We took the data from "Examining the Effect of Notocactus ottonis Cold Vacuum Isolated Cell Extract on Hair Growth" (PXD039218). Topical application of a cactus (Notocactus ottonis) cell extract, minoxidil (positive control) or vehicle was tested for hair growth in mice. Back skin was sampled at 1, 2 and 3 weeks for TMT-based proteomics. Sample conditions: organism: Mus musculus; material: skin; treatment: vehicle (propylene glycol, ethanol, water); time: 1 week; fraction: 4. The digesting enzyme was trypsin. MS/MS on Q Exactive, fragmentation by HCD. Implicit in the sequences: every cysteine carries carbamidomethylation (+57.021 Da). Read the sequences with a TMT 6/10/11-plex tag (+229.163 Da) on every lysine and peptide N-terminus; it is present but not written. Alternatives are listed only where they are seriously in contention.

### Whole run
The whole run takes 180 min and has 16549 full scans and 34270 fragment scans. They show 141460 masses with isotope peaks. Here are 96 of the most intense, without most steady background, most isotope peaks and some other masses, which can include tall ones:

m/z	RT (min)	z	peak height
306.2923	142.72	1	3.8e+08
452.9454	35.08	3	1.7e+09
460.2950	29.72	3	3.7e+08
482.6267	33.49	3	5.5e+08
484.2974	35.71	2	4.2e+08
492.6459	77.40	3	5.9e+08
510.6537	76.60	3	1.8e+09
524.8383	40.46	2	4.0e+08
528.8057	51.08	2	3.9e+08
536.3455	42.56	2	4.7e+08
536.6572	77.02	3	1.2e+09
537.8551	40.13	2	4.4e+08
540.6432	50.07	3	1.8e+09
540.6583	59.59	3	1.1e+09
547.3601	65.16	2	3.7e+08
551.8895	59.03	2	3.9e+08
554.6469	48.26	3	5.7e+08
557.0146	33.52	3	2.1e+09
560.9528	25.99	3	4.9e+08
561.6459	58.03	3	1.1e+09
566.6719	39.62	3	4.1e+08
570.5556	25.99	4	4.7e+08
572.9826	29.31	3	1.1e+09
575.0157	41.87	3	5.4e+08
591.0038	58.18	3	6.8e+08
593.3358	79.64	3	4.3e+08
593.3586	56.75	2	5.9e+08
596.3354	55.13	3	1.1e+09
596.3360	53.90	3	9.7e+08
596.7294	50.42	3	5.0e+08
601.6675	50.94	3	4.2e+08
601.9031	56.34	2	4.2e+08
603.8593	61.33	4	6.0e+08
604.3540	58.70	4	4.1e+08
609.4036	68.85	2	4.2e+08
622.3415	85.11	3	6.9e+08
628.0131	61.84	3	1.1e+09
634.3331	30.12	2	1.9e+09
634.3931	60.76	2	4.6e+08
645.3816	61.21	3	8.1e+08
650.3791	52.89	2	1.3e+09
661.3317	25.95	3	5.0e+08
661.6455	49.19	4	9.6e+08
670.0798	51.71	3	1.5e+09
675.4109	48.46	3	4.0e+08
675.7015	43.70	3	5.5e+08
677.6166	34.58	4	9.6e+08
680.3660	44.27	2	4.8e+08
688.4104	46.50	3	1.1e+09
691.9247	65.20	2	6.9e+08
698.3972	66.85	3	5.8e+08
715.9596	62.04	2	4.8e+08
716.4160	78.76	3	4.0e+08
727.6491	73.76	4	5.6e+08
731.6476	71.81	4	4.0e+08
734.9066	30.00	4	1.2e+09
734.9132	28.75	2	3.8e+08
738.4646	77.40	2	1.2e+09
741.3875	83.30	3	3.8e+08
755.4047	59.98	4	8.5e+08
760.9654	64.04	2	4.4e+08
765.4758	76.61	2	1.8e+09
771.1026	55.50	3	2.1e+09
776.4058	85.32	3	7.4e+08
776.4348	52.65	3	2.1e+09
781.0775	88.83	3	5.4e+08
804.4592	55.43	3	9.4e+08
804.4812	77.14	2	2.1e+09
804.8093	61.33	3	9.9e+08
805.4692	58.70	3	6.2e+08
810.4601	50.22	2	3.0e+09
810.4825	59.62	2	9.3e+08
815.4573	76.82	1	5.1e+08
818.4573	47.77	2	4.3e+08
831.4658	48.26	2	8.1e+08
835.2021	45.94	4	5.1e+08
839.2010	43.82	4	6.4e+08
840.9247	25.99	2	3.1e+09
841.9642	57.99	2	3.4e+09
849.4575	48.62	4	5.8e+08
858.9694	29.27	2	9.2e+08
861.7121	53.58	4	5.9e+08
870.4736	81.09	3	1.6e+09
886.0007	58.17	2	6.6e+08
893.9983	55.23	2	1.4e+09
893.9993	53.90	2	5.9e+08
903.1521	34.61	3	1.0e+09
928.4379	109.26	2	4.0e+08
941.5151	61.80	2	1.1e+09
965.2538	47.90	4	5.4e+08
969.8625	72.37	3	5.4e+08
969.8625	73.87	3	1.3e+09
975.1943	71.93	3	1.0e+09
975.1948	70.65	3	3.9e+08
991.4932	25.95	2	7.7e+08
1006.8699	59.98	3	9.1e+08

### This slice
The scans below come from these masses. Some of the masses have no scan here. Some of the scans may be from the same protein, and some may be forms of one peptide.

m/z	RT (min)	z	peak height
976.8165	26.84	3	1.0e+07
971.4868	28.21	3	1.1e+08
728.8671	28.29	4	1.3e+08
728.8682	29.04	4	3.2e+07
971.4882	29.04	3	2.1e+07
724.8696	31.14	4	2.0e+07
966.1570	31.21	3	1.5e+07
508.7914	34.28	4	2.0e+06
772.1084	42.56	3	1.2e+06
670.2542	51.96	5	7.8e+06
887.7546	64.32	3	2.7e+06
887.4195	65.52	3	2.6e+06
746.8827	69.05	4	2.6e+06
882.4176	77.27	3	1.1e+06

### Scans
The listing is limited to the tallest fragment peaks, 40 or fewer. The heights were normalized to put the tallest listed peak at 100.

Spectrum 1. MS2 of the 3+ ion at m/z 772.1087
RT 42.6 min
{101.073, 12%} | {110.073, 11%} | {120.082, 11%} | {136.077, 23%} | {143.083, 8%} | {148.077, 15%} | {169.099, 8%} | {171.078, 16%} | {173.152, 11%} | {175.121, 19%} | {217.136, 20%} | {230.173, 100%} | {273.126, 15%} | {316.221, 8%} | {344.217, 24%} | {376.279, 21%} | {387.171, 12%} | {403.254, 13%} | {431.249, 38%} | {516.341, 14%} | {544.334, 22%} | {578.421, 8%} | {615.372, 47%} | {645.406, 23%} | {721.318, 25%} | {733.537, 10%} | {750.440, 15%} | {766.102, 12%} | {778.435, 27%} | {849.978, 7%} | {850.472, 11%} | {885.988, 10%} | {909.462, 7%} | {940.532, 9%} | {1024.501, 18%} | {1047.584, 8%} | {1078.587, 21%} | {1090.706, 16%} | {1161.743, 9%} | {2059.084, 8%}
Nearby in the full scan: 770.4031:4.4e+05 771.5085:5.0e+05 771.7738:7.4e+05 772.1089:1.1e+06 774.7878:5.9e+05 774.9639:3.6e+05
Ions assigned:
- 101.073: immonium Q
- 136.077: immonium Y
- 230.173: whole tag
- 316.221: a1
- 344.217: b1
- 376.279: y1
- 403.254: a2
- 431.249: b2
- 516.341: a3
- 544.334: b3
- 615.372: b4
- 645.406: y8²⁺
- 733.537: y2
- 750.440: a5
- 766.102: prec-NH3³⁺
- 778.435: b5
- 849.978: y11²⁺
- 850.472: y11²⁺ 13C
- 1024.501: b7
- 1090.706: y6
- 1161.743: y7
Shortlist:
1) NSIAYMDQASGNVKK with an M+1 precursor [secure]

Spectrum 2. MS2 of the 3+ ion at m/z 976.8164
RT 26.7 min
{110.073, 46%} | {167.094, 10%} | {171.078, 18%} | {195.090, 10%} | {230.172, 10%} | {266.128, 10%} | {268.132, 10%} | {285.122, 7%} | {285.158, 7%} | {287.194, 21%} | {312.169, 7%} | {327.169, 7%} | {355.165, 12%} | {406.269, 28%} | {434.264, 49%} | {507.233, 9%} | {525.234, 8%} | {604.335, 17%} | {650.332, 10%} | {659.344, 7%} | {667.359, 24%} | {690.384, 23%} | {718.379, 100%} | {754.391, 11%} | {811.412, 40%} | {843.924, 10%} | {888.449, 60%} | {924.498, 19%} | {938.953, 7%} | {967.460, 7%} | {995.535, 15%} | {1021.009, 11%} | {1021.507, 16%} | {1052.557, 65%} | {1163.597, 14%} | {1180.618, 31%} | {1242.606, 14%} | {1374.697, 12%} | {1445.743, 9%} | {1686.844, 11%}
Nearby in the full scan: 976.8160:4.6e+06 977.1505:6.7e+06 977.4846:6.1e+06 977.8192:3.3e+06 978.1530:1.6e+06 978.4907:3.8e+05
Ions assigned:
- 110.073: immonium H
- 167.094: internal GH-CO
- 171.078: internal P(+15.99)G
- 195.090: internal GH
- 230.172: whole tag
- 266.128: internal HQ
- 268.132: internal P(+15.99)GP
- 285.122: internal P(+15.99)GN
- 287.194: b1
- 312.169: y3-NH3
- 355.165: internal PP(+15.99)GS
- 406.269: a2
- 434.264: b2
- 507.233: internal P(+15.99)GAAGH
- 525.234: internal P(+15.99)GPP(+15.99)GS
- 604.335: b4
- 650.332: y7-NH3
- 659.344: y14²⁺
- 667.359: y7
- 690.384: a5
- 718.379: b5
- 754.391: y8
- 811.412: y9
- 843.924: y19²⁺
- 888.449: b7
- 924.498: y10
- 938.953: b18²⁺
- 967.460: b19²⁺
- 995.535: y11
- 1021.009: y23²⁺
- 1021.507: y23²⁺ 13C
- 1052.557: y12
- 1163.597: y13-NH3
- 1180.618: y13
- 1242.606: b11
- 1374.697: y15
- 1445.743: y16
- 1686.844: y19
Shortlist:
1) GFP(+15.99)GNP(+15.99)GPP(+15.99)GSP(+15.99)GAAGHQGAIGSP(+15.99)GPAGPR [favoured]

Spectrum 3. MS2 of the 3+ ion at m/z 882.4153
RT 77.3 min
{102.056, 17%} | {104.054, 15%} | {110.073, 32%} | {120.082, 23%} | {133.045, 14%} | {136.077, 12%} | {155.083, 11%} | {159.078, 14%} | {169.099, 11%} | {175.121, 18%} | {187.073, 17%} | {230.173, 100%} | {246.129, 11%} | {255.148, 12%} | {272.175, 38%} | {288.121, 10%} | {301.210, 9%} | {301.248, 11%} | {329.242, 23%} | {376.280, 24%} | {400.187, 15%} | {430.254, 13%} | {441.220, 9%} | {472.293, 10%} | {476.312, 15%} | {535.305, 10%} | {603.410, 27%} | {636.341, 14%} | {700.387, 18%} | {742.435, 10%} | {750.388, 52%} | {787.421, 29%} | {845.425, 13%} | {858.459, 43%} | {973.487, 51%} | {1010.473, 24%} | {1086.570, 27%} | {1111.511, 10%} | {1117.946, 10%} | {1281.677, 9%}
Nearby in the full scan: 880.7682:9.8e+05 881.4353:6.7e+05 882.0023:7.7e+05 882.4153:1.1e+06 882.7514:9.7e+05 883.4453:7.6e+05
Ions assigned:
- 102.056: immonium E
- 104.054: immonium M
- 120.082: immonium F
- 133.045: immonium C(cam)
- 159.078: internal TG
- 175.121: y1
- 187.073: internal GE
- 230.173: whole tag
- 255.148: y2-NH3
- 272.175: y2
- 288.121: internal ETG
- 301.248: a1
- 329.242: b1
- 472.293: y4
- 476.312: b2
- 636.341: b3
- 700.387: y6
- 750.388: b4
- 787.421: y7
- 858.459: y8
- 973.487: y9
- 1010.473: b6
- 1086.570: y10
Shortlist:
1) VFCNMETGETCIN(+0.98)ASPMTVPR with an M+1 precursor [probable]

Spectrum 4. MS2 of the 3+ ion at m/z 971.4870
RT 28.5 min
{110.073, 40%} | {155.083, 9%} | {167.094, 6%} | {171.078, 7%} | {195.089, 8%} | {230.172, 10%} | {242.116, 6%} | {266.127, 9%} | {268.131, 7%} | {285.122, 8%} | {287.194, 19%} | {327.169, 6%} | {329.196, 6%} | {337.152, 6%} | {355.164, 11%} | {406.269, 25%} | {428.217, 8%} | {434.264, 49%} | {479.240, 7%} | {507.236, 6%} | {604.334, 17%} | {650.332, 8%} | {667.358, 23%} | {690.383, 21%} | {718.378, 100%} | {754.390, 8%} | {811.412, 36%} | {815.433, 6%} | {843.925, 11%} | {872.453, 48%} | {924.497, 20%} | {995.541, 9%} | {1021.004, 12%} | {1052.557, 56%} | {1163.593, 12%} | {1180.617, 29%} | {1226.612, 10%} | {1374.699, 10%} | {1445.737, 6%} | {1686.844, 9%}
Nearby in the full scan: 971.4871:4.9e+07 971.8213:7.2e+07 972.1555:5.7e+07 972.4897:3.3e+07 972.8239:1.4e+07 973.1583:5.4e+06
Ions assigned:
- 110.073: immonium H
- 155.083: internal PG
- 167.094: internal GH-CO
- 171.078: internal P(+15.99)G
- 195.089: internal GH
- 230.172: whole tag
- 242.116: internal P(+15.99)GA
- 266.127: internal HQ
- 268.131: internal GPP(+15.99)
- 285.122: internal P(+15.99)GN
- 287.194: b1
- 329.196: y3
- 355.164: internal PP(+15.99)GS
- 406.269: a2
- 434.264: b2
- 507.236: internal P(+15.99)GAAGH
- 604.334: b4
- 650.332: y7-NH3
- 667.358: y7
- 690.383: a5
- 718.378: b5
- 754.390: y8
- 811.412: y9
- 815.433: b6
- 843.925: y19²⁺
- 872.453: b7
- 924.497: y10
- 995.541: y11
- 1021.004: y23²⁺
- 1052.557: y12
- 1163.593: y13-NH3
- 1180.617: y13
- 1226.612: b11
- 1374.699: y15
- 1445.737: y16
- 1686.844: y19
Shortlist:
1) GFP(+15.99)GNPGPP(+15.99)GSP(+15.99)GAAGHQGAIGSP(+15.99)GPAGPR [favoured]

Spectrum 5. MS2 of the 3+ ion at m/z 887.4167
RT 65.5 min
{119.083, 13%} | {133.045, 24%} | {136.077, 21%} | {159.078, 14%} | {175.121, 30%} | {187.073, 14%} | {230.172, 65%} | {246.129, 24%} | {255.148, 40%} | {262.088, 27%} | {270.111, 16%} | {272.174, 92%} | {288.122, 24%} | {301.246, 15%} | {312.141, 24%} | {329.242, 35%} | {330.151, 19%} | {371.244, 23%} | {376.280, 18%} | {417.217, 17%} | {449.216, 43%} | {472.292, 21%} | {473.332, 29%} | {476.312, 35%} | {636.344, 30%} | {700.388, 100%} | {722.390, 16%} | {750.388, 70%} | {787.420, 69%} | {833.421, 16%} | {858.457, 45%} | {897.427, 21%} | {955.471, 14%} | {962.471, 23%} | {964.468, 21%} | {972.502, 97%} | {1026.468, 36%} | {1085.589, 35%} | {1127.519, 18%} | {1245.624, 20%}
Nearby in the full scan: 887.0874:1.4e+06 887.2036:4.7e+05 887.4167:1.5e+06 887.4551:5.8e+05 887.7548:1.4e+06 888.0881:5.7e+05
Ions assigned:
- 133.045: immonium C(cam)
- 159.078: internal TG
- 175.121: y1
- 187.073: internal GE
- 230.172: whole tag
- 255.148: y2-NH3
- 262.088: internal NM(+15.99)
- 270.111: internal ETG-H2O
- 272.174: y2
- 288.122: internal ETG
- 301.246: a1
- 312.141: internal PMT-H2O
- 329.242: b1
- 330.151: internal PMT
- 371.244: y3
- 472.292: y4
- 476.312: b2
- 636.344: b3
- 700.388: y6
- 722.390: a4
- 750.388: b4
- 787.420: y7
- 833.421: b5-CH4SO
- 858.457: y8
- 897.427: b5
- 955.471: y9-NH3
- 962.471: b6-CH4SO
- 972.502: y9
- 1026.468: b6
- 1085.589: y10
- 1127.519: b7
- 1245.624: y11
Shortlist:
1) VFCNM(+15.99)ETGETCINASPMTVPR with an M+1 precursor [secure]

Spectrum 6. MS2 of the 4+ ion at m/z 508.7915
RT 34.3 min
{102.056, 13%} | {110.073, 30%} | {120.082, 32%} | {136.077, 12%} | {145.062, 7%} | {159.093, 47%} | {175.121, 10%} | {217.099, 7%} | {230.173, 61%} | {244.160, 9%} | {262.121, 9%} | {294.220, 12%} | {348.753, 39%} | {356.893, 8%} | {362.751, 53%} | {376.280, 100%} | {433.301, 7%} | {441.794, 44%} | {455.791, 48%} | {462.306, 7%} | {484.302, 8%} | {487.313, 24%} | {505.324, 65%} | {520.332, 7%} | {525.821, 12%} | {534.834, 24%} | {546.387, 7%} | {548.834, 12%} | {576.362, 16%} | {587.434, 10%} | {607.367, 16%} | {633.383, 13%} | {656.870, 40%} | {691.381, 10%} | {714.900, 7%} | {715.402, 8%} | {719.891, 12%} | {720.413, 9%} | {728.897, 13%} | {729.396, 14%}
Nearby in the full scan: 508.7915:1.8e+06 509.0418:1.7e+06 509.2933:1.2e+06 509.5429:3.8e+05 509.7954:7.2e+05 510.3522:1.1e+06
Ions assigned:
- 102.056: immonium E
- 110.073: immonium H
- 145.062: internal SG
- 159.093: immonium W
- 230.173: whole tag
- 244.160: y2-H2O²⁺
- 294.220: b1²⁺
- 362.751: b2²⁺
- 376.280: y1
- 455.791: b3²⁺
- 487.313: y2-H2O
- 505.324: y2
- 548.834: b4²⁺
- 576.362: y3
- 587.434: b1
- 633.383: y4
- 656.870: b6²⁺
- 691.381: b7-H2O²⁺
- 719.891: b8-H2O²⁺
- 720.413: y5
- 728.897: b8²⁺
- 729.396: b8²⁺ 13C
Shortlist:
1) KHWWTDSGAEK [secure]

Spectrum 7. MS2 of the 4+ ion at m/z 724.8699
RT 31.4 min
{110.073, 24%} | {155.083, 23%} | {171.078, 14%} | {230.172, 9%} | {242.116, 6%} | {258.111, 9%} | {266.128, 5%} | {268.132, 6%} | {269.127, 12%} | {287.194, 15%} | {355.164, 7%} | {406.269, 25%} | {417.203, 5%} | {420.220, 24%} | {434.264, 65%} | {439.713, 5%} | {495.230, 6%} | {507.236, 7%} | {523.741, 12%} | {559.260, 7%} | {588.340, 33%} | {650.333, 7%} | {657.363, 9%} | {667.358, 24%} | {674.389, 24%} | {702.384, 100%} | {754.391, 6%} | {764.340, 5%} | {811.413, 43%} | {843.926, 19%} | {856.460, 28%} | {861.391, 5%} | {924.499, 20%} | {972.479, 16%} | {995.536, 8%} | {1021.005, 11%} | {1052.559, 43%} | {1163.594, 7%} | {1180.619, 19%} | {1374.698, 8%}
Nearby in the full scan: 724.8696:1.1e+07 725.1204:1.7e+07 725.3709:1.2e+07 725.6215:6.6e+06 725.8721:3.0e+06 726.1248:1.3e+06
Ions assigned:
- 110.073: immonium H
- 155.083: internal PG
- 171.078: internal P(+15.99)G
- 230.172: whole tag
- 242.116: internal P(+15.99)GA
- 258.111: internal P(+15.99)GS
- 266.128: internal HQ
- 268.132: internal GPP(+15.99)
- 269.127: internal PGN
- 287.194: b1
- 355.164: internal PP(+15.99)GS
- 406.269: a2
- 434.264: b2
- 507.236: internal P(+15.99)GAAGH
- 588.340: b4
- 650.333: y7-NH3
- 667.358: y7
- 674.389: a5
- 702.384: b5
- 754.391: y8
- 811.413: y9
- 843.926: y19²⁺
- 856.460: b7
- 924.499: y10
- 972.479: y22²⁺
- 995.536: y11
- 1021.005: y23²⁺
- 1052.559: y12
- 1163.594: y13-NH3
- 1180.619: y13
- 1374.698: y15
Shortlist:
1) GFPGNPGPP(+15.99)GSP(+15.99)GAAGHQGAIGSP(+15.99)GPAGPR [favoured]

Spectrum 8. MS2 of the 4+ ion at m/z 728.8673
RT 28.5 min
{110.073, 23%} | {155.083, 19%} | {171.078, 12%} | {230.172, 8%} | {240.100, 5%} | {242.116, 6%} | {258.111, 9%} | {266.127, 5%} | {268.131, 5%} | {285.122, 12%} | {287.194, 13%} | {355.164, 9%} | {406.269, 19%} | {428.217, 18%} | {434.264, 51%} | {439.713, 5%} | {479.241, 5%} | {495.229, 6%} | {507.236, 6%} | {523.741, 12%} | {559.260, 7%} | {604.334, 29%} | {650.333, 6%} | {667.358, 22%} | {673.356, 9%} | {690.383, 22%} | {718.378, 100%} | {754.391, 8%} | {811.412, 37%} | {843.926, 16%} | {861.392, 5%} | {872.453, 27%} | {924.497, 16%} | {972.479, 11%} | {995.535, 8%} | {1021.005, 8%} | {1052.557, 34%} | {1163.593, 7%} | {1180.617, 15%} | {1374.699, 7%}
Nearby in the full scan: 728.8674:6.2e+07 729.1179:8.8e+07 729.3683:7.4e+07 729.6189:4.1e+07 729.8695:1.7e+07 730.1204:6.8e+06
Ions assigned:
- 110.073: immonium H
- 155.083: internal PG
- 171.078: internal P(+15.99)G
- 230.172: whole tag
- 240.100: internal P(+15.99)GS-H2O
- 242.116: internal P(+15.99)GA
- 258.111: internal P(+15.99)GS
- 266.127: internal HQ
- 268.131: internal GPP(+15.99)
- 285.122: internal P(+15.99)GN
- 287.194: b1
- 355.164: internal PP(+15.99)GS
- 406.269: a2
- 434.264: b2
- 507.236: internal P(+15.99)GAAGH
- 604.334: b4
- 650.333: y7-NH3
- 667.358: y7
- 690.383: a5
- 718.378: b5
- 754.391: y8
- 811.412: y9
- 843.926: y19²⁺
- 872.453: b7
- 924.497: y10
- 972.479: y22²⁺
- 995.535: y11
- 1021.005: y23²⁺
- 1052.557: y12
- 1163.593: y13-NH3
- 1180.617: y13
- 1374.699: y15
Shortlist:
1) GFP(+15.99)GNPGPP(+15.99)GSP(+15.99)GAAGHQGAIGSP(+15.99)GPAGPR [favoured]

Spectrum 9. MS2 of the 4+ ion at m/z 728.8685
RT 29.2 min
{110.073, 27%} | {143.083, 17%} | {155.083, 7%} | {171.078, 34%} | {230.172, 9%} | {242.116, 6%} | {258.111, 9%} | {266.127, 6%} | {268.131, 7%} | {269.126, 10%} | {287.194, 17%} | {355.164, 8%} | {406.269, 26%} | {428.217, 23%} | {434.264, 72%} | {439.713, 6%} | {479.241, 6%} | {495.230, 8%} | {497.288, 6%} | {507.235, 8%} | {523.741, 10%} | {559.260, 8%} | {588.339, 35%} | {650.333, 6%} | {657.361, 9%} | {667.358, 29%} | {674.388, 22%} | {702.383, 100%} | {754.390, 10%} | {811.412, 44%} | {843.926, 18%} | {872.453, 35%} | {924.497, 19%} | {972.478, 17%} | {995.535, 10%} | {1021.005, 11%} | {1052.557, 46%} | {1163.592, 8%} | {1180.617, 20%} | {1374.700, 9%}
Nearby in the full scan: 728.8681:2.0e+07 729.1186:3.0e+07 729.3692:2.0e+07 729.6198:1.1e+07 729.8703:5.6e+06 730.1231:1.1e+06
Ions assigned:
- 110.073: immonium H
- 143.083: internal AA
- 155.083: internal PG
- 171.078: internal P(+15.99)G
- 230.172: whole tag
- 242.116: internal P(+15.99)GA
- 258.111: internal P(+15.99)GS
- 266.127: internal HQ
- 268.131: internal P(+15.99)GP
- 269.126: internal PGN
- 287.194: b1
- 355.164: internal PP(+15.99)GS
- 406.269: a2
- 434.264: b2
- 497.288: y5
- 507.235: internal P(+15.99)GAAGH
- 588.339: b4
- 650.333: y7-NH3
- 667.358: y7
- 674.388: a5
- 702.383: b5
- 754.390: y8
- 811.412: y9
- 843.926: y19²⁺
- 872.453: b7
- 924.497: y10
- 972.478: y22²⁺
- 995.535: y11
- 1021.005: y23²⁺
- 1052.557: y12
- 1163.592: y13-NH3
- 1180.617: y13
- 1374.700: y15
Shortlist:
1) GFPGNP(+15.99)GPP(+15.99)GSP(+15.99)GAAGHQGAIGSP(+15.99)GPAGPR [favoured]

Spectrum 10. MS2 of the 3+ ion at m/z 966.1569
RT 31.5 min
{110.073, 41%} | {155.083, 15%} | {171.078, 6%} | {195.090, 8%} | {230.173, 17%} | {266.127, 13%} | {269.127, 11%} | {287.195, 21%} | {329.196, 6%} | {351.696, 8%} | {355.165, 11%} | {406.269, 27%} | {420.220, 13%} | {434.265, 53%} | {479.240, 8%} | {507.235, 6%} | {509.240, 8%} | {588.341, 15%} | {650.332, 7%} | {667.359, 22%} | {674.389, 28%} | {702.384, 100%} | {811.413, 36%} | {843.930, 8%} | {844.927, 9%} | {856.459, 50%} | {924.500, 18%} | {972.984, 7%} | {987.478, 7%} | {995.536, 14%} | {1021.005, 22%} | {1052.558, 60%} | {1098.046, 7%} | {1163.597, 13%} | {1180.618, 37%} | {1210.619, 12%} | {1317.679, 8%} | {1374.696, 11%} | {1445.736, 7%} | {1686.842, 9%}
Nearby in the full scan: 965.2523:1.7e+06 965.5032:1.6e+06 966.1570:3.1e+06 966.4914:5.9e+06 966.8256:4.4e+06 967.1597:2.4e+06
Ions assigned:
- 110.073: immonium H
- 155.083: internal PG
- 171.078: internal P(+15.99)G
- 195.090: internal GH
- 230.173: whole tag
- 266.127: internal HQ
- 269.127: internal PGN
- 287.195: b1
- 329.196: y3
- 355.165: internal PP(+15.99)GS
- 406.269: a2
- 434.265: b2
- 507.235: internal P(+15.99)GAAGH
- 509.240: internal PGPP(+15.99)GS
- 588.341: b4
- 650.332: y7-NH3
- 667.359: y7
- 674.389: a5
- 702.384: b5
- 811.413: y9
- 843.930: y19²⁺
- 856.459: b7
- 924.500: y10
- 995.536: y11
- 1021.005: y23²⁺
- 1052.558: y12
- 1098.046: y25²⁺
- 1163.597: y13-NH3
- 1180.618: y13
- 1210.619: b11
- 1317.679: y14
- 1374.696: y15
- 1445.736: y16
- 1686.842: y19
Shortlist:
1) GFPGNPGPP(+15.99)GSP(+15.99)GAAGHQGAIGSP(+15.99)GPAGPR [favoured]

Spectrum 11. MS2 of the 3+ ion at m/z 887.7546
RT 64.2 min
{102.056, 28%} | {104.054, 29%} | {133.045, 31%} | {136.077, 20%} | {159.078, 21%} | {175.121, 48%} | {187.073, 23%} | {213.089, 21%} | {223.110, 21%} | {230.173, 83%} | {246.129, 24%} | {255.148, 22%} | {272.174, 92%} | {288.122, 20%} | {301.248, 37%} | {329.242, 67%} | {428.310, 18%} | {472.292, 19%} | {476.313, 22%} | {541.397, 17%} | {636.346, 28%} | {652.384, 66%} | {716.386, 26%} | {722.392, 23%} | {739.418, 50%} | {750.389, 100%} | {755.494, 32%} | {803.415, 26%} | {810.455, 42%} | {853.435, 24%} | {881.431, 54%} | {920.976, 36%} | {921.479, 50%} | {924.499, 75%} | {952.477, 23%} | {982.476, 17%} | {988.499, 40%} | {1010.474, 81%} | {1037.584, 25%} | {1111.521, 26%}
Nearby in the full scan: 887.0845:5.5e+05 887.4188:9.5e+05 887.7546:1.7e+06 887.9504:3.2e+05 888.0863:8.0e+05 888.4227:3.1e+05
Ions assigned:
- 102.056: immonium E
- 104.054: immonium M
- 133.045: immonium C(cam)
- 159.078: internal TG
- 175.121: y1
- 187.073: internal GE
- 230.173: whole tag
- 255.148: y2-NH3
- 272.174: y2
- 288.122: internal ETG
- 301.248: a1
- 329.242: b1
- 472.292: y4
- 476.313: b2
- 636.346: b3
- 652.384: y6-CH4SO
- 716.386: y6
- 722.392: a4
- 739.418: y7-CH4SO
- 750.389: b4
- 803.415: y7
- 810.455: y8-CH4SO
- 853.435: a5
- 881.431: b5
- 924.499: y9-CH4SO
- 982.476: a6
- 988.499: y9
- 1010.474: b6
- 1037.584: y10-CH4SO
- 1111.521: b7
Shortlist:
1) VFCNMETGETCINASPM(+15.99)TVPR with an M+2 precursor [favoured]
2) VFCNMETGETCINASP(+15.99)MTVPR with an M+2 precursor [outside chance]

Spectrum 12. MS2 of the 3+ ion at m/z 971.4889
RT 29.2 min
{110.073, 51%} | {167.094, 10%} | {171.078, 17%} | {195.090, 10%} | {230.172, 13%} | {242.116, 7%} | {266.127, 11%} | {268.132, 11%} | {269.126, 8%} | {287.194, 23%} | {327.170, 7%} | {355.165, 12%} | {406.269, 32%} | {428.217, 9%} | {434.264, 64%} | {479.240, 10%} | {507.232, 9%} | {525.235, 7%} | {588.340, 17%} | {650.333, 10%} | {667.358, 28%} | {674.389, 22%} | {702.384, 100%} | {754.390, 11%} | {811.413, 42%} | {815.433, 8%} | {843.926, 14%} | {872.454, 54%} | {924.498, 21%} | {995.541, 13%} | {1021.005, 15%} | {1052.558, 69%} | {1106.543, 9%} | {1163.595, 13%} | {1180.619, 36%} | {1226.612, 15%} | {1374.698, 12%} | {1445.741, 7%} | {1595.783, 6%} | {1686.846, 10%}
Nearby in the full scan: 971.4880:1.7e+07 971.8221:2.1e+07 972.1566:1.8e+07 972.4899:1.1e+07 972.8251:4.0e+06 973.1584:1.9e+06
Ions assigned:
- 110.073: immonium H
- 167.094: internal GH-CO
- 171.078: internal P(+15.99)G
- 195.090: internal GH
- 230.172: whole tag
- 242.116: internal P(+15.99)GA
- 266.127: internal HQ
- 268.132: internal P(+15.99)GP
- 269.126: internal PGN
- 287.194: b1
- 355.165: internal PP(+15.99)GS
- 406.269: a2
- 434.264: b2
- 507.232: internal P(+15.99)GAAGH
- 525.235: internal P(+15.99)GPP(+15.99)GS
- 588.340: b4
- 650.333: y7-NH3
- 667.358: y7
- 674.389: a5
- 702.384: b5
- 754.390: y8
- 811.413: y9
- 815.433: b6
- 843.926: y19²⁺
- 872.454: b7
- 924.498: y10
- 995.541: y11
- 1021.005: y23²⁺
- 1052.558: y12
- 1163.595: y13-NH3
- 1180.619: y13
- 1226.612: b11
- 1374.698: y15
- 1445.741: y16
- 1595.783: b16
- 1686.846: y19
Shortlist:
1) GFPGNP(+15.99)GPP(+15.99)GSP(+15.99)GAAGHQGAIGSP(+15.99)GPAGPR [uncertain]

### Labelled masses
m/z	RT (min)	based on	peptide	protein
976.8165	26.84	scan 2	GFP(+15.99)GNP(+15.99)GPP(+15.99)GSP(+15.99)GAAGHQGAIGSP(+15.99)GPAGPR (uncertain)	Col3a1, if the peptide is right
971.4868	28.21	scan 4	GFP(+15.99)GNPGPP(+15.99)GSP(+15.99)GAAGHQGAIGSP(+15.99)GPAGPR (uncertain)	Col3a1, if the peptide is right
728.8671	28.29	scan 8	GFP(+15.99)GNPGPP(+15.99)GSP(+15.99)GAAGHQGAIGSP(+15.99)GPAGPR (uncertain)	Col3a1, if the peptide is right
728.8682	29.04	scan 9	GFPGNP(+15.99)GPP(+15.99)GSP(+15.99)GAAGHQGAIGSP(+15.99)GPAGPR (uncertain)	Col3a1, if the peptide is right
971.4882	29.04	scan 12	GFPGNP(+15.99)GPP(+15.99)GSP(+15.99)GAAGHQGAIGSP(+15.99)GPAGPR (uncertain)	Col3a1, if the peptide is right
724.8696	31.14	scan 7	GFPGNPGPP(+15.99)GSP(+15.99)GAAGHQGAIGSP(+15.99)GPAGPR (uncertain)	Col3a1, if the peptide is right
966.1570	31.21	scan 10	GFPGNPGPP(+15.99)GSP(+15.99)GAAGHQGAIGSP(+15.99)GPAGPR (uncertain)	Col3a1, if the peptide is right
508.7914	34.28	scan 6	KHWWTDSGAEK	Col3a1
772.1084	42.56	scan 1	NSIAYMDQASGNVKK with an M+1 precursor	Col3a1
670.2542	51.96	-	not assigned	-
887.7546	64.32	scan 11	VFCNMETGETCINASPM(+15.99)TVPR with an M+2 precursor (site uncertain)	Col3a1
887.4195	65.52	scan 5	VFCNM(+15.99)ETGETCINASPMTVPR with an M+1 precursor	Col3a1
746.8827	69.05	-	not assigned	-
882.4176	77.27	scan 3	VFCNMETGETCIN(+0.98)ASPMTVPR with an M+1 precursor	Col3a1

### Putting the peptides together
- Scans 1, 3, 5, 6 and 11: 3 peptides of Collagen alpha-1(III) chain (Col3a1, P08121, Mus musculus). These scans cover residues 1290-1321 and 1372-1386 of its 1464 residues. Scans 2, 4, 7, 8, 9, 10 and 12 may belong here too.